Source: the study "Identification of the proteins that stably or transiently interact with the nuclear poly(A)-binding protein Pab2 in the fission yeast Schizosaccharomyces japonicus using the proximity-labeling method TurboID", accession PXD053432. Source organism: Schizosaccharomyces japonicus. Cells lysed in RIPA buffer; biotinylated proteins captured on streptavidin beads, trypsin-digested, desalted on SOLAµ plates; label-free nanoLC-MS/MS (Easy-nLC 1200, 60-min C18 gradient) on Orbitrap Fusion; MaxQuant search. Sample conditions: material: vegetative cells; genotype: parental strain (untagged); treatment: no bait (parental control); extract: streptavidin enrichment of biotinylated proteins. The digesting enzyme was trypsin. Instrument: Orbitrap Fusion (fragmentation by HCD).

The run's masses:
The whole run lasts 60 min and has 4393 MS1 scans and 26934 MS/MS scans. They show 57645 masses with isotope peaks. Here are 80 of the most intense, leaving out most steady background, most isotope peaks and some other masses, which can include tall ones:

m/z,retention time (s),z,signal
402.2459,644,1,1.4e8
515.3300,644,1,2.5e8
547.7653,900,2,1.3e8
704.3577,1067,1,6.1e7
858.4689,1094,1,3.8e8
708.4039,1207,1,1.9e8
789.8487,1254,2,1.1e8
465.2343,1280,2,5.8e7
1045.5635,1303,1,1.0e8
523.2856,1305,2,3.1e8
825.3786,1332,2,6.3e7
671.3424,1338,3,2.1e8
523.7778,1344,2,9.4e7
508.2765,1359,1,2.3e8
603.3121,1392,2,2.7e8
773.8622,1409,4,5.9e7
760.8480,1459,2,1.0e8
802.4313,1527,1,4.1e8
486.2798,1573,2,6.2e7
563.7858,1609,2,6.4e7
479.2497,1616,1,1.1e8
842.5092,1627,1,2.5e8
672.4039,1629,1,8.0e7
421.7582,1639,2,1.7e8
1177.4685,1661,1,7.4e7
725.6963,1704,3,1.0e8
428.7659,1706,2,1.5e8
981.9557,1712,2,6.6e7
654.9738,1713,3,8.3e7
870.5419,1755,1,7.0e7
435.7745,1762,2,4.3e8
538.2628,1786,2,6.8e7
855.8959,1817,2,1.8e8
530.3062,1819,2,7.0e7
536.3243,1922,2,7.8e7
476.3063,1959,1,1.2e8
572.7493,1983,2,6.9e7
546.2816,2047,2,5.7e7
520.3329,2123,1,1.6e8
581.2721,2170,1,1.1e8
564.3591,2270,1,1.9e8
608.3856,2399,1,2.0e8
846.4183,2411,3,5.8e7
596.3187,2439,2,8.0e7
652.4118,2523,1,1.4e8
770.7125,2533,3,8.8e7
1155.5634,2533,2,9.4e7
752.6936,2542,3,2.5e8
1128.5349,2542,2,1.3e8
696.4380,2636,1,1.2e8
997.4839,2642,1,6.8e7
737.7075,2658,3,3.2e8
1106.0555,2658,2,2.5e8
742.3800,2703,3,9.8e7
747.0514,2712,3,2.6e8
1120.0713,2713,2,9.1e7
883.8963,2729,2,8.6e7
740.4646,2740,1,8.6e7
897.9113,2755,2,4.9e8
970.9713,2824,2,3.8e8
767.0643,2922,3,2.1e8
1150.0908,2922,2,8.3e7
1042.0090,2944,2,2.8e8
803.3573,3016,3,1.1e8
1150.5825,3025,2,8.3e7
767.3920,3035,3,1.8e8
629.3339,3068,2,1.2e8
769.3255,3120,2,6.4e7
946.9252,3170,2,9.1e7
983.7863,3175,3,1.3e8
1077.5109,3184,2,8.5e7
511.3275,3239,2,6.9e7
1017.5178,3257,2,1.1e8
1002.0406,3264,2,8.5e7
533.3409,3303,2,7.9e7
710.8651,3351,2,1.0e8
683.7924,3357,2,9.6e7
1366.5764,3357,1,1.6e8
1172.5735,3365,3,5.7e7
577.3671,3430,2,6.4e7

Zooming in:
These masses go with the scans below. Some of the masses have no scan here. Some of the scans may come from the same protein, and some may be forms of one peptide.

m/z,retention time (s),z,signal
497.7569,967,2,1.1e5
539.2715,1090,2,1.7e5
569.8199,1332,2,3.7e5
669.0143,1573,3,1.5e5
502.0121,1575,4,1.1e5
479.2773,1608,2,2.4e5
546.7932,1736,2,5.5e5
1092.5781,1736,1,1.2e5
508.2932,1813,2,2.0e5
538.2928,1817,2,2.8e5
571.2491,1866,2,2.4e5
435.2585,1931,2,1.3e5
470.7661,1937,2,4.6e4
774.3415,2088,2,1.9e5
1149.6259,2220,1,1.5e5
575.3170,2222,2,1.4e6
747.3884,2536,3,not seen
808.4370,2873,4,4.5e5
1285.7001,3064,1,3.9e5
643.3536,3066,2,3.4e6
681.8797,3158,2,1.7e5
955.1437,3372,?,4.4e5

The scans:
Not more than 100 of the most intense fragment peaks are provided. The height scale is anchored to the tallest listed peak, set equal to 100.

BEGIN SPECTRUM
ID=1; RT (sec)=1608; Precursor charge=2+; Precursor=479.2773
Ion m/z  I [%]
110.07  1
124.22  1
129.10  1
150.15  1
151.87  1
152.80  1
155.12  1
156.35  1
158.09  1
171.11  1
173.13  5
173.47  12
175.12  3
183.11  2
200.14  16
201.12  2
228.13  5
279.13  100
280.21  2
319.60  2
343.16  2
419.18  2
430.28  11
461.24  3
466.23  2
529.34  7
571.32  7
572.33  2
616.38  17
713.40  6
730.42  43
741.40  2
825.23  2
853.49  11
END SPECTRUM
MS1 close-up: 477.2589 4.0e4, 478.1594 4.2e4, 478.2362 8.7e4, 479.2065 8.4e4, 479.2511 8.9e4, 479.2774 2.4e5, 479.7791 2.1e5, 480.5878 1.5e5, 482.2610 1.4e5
Suggested sequence: NLNSVALAR
Reliability: firm, 99%
Fragment annotation: y1-NH3 at 158.09 | y1 at 175.12 | a2 at 200.14 | b2 at 228.13 | y4 at 430.28 | y5 at 529.34 | y6 at 616.38 | y7-NH3 at 713.40 | y7 at 730.42

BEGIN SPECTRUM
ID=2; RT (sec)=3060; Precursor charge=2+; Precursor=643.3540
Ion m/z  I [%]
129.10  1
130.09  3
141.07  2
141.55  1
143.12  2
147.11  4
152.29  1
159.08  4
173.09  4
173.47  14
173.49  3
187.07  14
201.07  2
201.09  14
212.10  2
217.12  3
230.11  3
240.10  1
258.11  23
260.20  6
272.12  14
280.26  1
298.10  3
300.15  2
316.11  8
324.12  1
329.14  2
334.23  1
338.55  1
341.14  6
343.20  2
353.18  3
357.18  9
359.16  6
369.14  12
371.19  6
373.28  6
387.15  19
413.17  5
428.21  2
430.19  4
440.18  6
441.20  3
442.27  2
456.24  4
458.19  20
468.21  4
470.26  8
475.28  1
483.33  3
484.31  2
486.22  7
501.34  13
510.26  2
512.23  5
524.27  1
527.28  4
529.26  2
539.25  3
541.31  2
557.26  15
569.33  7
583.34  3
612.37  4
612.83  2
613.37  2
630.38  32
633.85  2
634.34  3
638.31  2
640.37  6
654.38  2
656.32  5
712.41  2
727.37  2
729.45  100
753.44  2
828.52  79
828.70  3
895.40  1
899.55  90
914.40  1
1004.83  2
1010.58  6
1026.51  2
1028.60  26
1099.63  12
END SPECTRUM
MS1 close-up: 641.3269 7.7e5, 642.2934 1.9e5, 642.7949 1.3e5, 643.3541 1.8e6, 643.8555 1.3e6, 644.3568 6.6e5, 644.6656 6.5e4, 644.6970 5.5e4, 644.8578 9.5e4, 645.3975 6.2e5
Suggested sequence: ADAEAVVEQIIK
Reliability: firm, 99%
Fragment annotation: y1-H2O at 129.10 | y1-NH3 at 130.09 | y1 at 147.11 | a2 at 159.08 | AE-CO internal at 173.09 | b2 at 187.07 | AE internal at 201.09 | a3 at 230.11 | b3-H2O at 240.10 | b3 at 258.11 | y2 at 260.20 | AEA internal at 272.12 | DAE-H2O internal at 298.10 | EAV internal at 300.15 | DAE internal at 316.11 | EQI-H2O internal at 353.18 | VEQ internal at 357.18 | a4 at 359.16 | b4-H2O at 369.14 | EQI internal at 371.19 | y3 at 373.28 | b4 at 387.15 | a5 at 430.19 | b5-H2O at 440.18 | VVEQ internal at 456.24 | b5 at 458.19 | VEQI internal at 470.26 | y4-H2O at 483.33 | y4-NH3 at 484.31 | y4 at 501.34 | a6 at 529.26 | b6-H2O at 539.25 | b6 at 557.26 | y5-H2O at 612.37 | y5 at 630.38 | b7-H2O at 638.31 | b7 at 656.32 | y6 at 729.45 | y7 at 828.52 | y8 at 899.55 | y9-H2O at 1010.58 | b10 at 1026.51 | y9 at 1028.60 | y10 at 1099.63

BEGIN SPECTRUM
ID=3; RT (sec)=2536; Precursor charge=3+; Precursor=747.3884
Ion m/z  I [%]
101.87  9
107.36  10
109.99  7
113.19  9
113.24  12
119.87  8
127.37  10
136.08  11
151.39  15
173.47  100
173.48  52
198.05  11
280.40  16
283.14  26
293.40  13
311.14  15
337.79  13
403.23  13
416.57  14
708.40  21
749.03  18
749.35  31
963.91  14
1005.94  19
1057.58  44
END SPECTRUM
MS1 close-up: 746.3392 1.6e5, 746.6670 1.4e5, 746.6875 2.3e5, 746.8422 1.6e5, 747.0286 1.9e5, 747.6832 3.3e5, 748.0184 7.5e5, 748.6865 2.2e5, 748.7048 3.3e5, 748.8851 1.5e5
Suggested sequence: unassigned

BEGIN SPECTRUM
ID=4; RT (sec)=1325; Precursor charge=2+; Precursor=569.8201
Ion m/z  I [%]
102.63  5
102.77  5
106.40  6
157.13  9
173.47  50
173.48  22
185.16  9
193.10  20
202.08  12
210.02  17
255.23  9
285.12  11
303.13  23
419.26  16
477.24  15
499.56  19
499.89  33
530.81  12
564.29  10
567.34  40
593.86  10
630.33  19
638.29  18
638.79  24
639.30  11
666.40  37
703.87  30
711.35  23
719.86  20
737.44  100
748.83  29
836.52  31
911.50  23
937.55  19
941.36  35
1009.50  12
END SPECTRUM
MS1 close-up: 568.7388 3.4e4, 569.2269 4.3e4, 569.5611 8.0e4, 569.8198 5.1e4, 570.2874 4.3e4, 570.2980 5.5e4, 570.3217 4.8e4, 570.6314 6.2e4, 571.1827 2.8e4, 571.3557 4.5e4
Suggested sequence: SNTVAVHLAAR
Reliability: firm, 99%
Fragment annotation: b2 at 202.08 | b3-H2O at 285.12 | b3 at 303.13 | y5 at 567.34 | y6 at 666.40 | y7 at 737.44 | y8 at 836.52 | y9 at 937.55

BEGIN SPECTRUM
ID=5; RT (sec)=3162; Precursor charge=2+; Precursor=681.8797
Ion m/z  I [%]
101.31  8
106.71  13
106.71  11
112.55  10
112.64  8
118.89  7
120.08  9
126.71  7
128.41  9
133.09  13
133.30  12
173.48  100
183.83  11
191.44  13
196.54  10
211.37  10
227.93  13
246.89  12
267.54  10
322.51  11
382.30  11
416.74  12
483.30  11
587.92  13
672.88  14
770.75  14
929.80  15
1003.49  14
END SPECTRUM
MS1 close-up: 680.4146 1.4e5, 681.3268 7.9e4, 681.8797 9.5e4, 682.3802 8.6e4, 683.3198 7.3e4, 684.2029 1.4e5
Suggested sequence: no confident match

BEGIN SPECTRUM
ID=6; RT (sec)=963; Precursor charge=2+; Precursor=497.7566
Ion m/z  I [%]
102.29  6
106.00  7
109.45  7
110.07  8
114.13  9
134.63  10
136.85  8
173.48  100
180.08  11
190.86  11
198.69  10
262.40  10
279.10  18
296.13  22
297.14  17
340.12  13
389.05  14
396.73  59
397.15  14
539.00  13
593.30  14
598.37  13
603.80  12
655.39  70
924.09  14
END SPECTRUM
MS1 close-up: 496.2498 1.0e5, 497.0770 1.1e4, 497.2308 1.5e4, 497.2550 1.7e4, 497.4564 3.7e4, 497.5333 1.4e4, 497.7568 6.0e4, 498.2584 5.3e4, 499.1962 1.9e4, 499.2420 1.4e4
Suggested sequence: DSHGVPQVR
Reliability: good, 95%
Fragment annotation: immonium H at 110.07 | b6++ at 297.14 | b3 at 340.12 | y7++ at 396.73 | b4 at 397.15 | y5 at 598.37 | y6 at 655.39

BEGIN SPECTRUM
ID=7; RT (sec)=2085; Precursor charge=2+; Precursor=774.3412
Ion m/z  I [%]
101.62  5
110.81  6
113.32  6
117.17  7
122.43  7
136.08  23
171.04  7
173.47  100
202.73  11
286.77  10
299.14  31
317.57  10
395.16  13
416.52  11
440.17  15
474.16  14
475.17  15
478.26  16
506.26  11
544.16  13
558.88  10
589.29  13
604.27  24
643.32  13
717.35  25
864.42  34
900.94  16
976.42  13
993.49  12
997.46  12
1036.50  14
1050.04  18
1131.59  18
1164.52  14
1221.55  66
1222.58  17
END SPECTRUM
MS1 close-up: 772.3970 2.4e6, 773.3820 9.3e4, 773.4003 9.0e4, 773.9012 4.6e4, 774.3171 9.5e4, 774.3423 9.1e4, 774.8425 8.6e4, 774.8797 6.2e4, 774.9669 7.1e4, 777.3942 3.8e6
Suggested sequence: YYGGNEFIDQGER
Reliability: good, 90%
Fragment annotation: immonium Y at 136.08 | a2 at 299.14 | y5 at 604.27 | y6 at 717.35 | y7 at 864.42 | y8-NH3 at 976.42 | y10 at 1164.52 | y11 at 1221.55

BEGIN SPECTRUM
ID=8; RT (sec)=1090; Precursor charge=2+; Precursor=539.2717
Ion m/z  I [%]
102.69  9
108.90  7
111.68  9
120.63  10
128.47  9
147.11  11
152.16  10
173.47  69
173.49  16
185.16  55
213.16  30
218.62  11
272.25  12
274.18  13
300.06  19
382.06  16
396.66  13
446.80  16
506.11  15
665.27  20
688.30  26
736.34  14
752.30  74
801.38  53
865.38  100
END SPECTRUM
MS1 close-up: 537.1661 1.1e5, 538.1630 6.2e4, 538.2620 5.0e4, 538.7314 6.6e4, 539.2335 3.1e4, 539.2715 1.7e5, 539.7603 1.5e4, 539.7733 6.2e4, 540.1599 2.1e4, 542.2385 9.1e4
Suggested sequence: not identified

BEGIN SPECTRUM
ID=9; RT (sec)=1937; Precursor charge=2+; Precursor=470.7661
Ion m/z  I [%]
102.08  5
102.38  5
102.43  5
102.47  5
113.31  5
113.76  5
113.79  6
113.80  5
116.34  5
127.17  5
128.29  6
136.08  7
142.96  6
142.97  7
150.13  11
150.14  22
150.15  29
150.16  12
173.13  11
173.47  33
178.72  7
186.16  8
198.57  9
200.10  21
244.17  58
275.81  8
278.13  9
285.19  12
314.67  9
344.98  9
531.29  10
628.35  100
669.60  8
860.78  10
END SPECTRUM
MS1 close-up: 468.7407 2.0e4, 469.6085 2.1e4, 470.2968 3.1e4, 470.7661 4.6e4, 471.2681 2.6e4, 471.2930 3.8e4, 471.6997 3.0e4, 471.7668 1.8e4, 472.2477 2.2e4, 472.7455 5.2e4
Suggested sequence: AGALPPTWK
Reliability: good, 90%
Fragment annotation: b3 at 200.10 | y5++ at 314.67 | y4 at 531.29 | y5 at 628.35

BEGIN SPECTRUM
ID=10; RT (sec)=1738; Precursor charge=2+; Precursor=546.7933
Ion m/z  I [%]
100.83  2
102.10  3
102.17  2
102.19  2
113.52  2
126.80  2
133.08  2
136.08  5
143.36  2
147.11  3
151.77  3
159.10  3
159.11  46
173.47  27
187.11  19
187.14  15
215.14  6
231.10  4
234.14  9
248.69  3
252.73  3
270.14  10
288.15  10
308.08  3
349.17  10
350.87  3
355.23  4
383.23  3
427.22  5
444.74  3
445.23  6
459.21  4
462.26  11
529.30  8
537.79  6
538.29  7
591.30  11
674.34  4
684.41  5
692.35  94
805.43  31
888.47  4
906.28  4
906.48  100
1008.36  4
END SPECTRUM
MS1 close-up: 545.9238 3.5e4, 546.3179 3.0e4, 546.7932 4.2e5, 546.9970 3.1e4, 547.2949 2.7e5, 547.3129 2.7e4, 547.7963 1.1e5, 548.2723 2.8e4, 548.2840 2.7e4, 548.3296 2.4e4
Suggested sequence: SVTITEIDSK
Reliability: firm, 99%
Fragment annotation: y1 at 147.11 | a2 at 159.11 | b2 at 187.11 | TI-CO internal at 187.14 | TI internal at 215.14 | TE internal at 231.10 | y2 at 234.14 | b3-H2O at 270.14 | b3 at 288.15 | y3 at 349.17 | b4-H2O at 383.23 | y8-H2O++ at 444.74 | TEID internal at 459.21 | y4 at 462.26 | parent-H2O++ at 537.79 | parent-H2O++ M+1 at 538.29 | y5 at 591.30 | y6 at 692.35 | y7 at 805.43 | y8-H2O at 888.47 | y8 at 906.48

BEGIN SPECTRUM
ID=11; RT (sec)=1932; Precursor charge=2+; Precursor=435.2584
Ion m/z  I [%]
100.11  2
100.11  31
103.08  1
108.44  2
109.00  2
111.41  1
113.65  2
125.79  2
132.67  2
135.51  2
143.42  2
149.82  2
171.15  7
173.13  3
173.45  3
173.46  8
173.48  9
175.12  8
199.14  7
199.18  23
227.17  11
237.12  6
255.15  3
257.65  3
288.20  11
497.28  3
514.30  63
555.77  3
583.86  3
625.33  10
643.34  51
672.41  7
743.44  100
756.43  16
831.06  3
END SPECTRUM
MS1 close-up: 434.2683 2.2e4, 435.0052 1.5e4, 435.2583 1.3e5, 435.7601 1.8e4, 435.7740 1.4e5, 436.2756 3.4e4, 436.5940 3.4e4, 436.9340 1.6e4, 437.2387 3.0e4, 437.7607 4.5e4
Suggested sequence: LLEPELR
Reliability: firm, 99%
Fragment annotation: y1 at 175.12 | a2 at 199.18 | b2 at 227.17 | y4++ at 257.65 | y2 at 288.20 | y4 at 514.30 | y5-H2O at 625.33 | y5 at 643.34 | y6 at 756.43

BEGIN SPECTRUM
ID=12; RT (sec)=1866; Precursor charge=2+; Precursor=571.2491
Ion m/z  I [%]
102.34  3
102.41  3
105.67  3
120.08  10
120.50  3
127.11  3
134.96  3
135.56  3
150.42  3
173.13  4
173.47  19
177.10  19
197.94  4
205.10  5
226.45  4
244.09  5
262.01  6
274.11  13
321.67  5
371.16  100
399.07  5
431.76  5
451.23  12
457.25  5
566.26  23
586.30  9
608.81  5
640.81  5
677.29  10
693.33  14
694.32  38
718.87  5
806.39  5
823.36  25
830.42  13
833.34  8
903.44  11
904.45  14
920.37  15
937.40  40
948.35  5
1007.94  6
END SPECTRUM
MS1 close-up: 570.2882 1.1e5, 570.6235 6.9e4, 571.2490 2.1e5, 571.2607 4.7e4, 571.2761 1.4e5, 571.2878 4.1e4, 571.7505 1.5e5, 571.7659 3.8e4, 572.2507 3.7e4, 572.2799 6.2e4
Suggested sequence: GFNEQDFER
Reliability: firm, 99%
Fragment annotation: immonium F at 120.08 | a2 at 177.10 | b2 at 205.10 | NE internal at 244.09 | y3 at 451.23 | y4 at 566.26 | y5-NH3 at 677.29 | y5 at 694.32 | y6 at 823.36 | y7-NH3 at 920.37 | y7 at 937.40

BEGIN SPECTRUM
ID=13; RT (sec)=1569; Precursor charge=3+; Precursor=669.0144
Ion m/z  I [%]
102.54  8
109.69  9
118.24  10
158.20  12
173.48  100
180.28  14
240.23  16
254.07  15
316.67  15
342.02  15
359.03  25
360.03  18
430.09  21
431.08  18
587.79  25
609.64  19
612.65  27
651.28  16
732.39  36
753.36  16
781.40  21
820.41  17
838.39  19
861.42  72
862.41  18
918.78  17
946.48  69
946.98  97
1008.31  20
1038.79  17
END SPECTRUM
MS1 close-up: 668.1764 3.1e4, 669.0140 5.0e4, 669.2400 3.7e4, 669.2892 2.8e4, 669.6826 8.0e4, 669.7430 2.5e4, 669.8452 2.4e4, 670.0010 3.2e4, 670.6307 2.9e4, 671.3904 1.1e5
Suggested sequence: IGIC(cam)DRPPQHVANSEIAK
Reliability: good, 90%
Fragment annotation: b10++ at 587.79 | y7 at 732.39 | y14++ at 781.40 | y15++ at 861.42 | y17++ at 946.48 | y17++ M+1 at 946.98

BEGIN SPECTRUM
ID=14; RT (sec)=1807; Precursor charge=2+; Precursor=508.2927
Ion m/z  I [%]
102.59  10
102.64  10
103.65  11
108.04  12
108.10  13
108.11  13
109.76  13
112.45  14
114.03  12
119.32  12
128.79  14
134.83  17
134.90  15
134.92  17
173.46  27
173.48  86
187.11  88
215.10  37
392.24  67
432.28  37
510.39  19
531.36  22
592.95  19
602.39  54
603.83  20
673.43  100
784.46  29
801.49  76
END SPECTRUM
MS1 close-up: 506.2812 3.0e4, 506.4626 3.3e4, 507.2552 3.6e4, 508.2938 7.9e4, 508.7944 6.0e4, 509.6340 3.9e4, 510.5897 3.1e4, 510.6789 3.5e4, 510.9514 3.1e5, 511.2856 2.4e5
Suggested sequence: DVQAAVATIK
Reliability: firm, 99%
Fragment annotation: a2 at 187.11 | b2 at 215.10 | y8-H2O++ at 392.24 | y4 at 432.28 | y5 at 531.36 | y6 at 602.39 | y7 at 673.43 | y8-NH3 at 784.46 | y8 at 801.49

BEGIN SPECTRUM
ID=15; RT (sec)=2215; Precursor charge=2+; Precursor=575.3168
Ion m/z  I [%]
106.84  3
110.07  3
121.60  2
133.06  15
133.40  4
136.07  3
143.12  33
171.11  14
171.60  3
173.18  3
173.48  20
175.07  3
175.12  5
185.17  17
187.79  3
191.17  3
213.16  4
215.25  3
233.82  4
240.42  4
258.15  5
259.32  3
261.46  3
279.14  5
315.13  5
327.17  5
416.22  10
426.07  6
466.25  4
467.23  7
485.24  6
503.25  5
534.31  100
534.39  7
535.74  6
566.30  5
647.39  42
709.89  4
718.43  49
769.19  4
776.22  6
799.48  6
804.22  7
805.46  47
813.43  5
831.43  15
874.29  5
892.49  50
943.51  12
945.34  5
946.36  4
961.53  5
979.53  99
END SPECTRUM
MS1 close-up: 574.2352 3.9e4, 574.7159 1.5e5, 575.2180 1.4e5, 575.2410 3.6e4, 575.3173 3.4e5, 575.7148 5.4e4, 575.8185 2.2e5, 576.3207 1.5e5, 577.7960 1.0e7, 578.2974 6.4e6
Suggested sequence: GISSSALPYVR
Reliability: firm, 99%
Fragment annotation: immonium Y at 136.07 | a2 at 143.12 | b2 at 171.11 | SS internal at 175.07 | y1 at 175.12 | b3 at 258.15 | b4-H2O at 327.17 | b6-H2O at 485.24 | b6 at 503.25 | y4 at 534.31 | y5 at 647.39 | y6 at 718.43 | y7 at 805.46 | y8 at 892.49 | y9 at 979.53

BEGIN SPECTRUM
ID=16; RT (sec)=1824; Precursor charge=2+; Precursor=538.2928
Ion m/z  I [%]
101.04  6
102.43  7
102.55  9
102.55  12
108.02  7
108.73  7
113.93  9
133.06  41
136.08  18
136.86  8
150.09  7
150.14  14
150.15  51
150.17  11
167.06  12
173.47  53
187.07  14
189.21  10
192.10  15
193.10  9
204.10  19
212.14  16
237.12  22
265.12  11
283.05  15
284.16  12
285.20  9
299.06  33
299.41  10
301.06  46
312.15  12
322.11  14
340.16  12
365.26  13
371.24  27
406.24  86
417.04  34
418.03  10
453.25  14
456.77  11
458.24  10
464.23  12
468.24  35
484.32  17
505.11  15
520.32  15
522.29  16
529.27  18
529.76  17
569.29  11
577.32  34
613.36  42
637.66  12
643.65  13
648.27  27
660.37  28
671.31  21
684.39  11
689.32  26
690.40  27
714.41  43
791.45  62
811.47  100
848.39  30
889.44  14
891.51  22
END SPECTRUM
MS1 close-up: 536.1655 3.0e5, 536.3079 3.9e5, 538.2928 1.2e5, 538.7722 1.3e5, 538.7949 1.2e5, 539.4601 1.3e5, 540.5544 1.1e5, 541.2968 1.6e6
Suggested sequence: YTPTEIPVR
Reliability: firm, 99%
Fragment annotation: immonium Y at 136.08 | a2 at 237.12 | b2 at 265.12 | y3 at 371.24 | y7++ at 406.24 | y8++ at 456.77 | y4 at 484.32 | y5 at 613.36 | y6 at 714.41 | y7 at 811.47

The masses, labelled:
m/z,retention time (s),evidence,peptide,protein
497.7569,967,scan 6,DSHGVPQVR,a variant or close relative of rps13b
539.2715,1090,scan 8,unknown,-
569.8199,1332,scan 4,SNTVAVHLAAR,pxr1
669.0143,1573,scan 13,IGIC(cam)DRPPQHVANSEIAK,atb2
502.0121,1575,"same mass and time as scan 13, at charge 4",IGIC(cam)DRPPQHVANSEIAK,atb2
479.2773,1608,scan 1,NLNSVALAR,pxr1
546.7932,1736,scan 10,SVTITEIDSK,pxr1
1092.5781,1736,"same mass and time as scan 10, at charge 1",SVTITEIDSK,pxr1
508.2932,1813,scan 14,DVQAAVATIK,atb2
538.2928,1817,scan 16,YTPTEIPVR,mta1
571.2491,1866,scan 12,GFNEQDFER,shm2
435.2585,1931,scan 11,LLEPELR,mta1
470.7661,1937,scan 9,AGALPPTWK,rps13b
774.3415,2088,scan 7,YYGGNEFIDQGER,shm2
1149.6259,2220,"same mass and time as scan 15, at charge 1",GISSSALPYVR,rps13b
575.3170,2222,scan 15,GISSSALPYVR,rps13b
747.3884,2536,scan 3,unknown,-
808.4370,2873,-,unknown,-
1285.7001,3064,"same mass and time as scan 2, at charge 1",ADAEAVVEQIIK,rps13b
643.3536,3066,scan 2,ADAEAVVEQIIK,rps13b
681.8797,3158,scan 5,unknown,-
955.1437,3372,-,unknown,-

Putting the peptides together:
- Scans 1, 4 and 10: 3 peptides of PinX1-related protein 1 (pxr1, B6K136). These scans cover residues 120-128, 154-163 and 269-279 of its 303 residues.
- Scans 2, 6, 9 and 15: 4 peptides of 40S ribosomal protein S13 (rps13b, B6JZU2) or of its close relatives.
- Scans 7 and 12: 2 peptides of Serine hydroxymethyltransferase (shm2, B6K5E0). These scans cover residues 92-104 and 421-429 of its 490 residues.
- Scans 11 and 16: 2 peptides of S-methyl-5'-thioadenosine phosphorylase (mta1, B6K5B1). These scans cover residues 63-71 and 256-262 of its 300 residues.
- Scans 13 and 14: 2 peptides of Tubulin alpha chain (atb2, B6K2P3). These scans cover residues 327-336 and 353-370 of its 449 residues.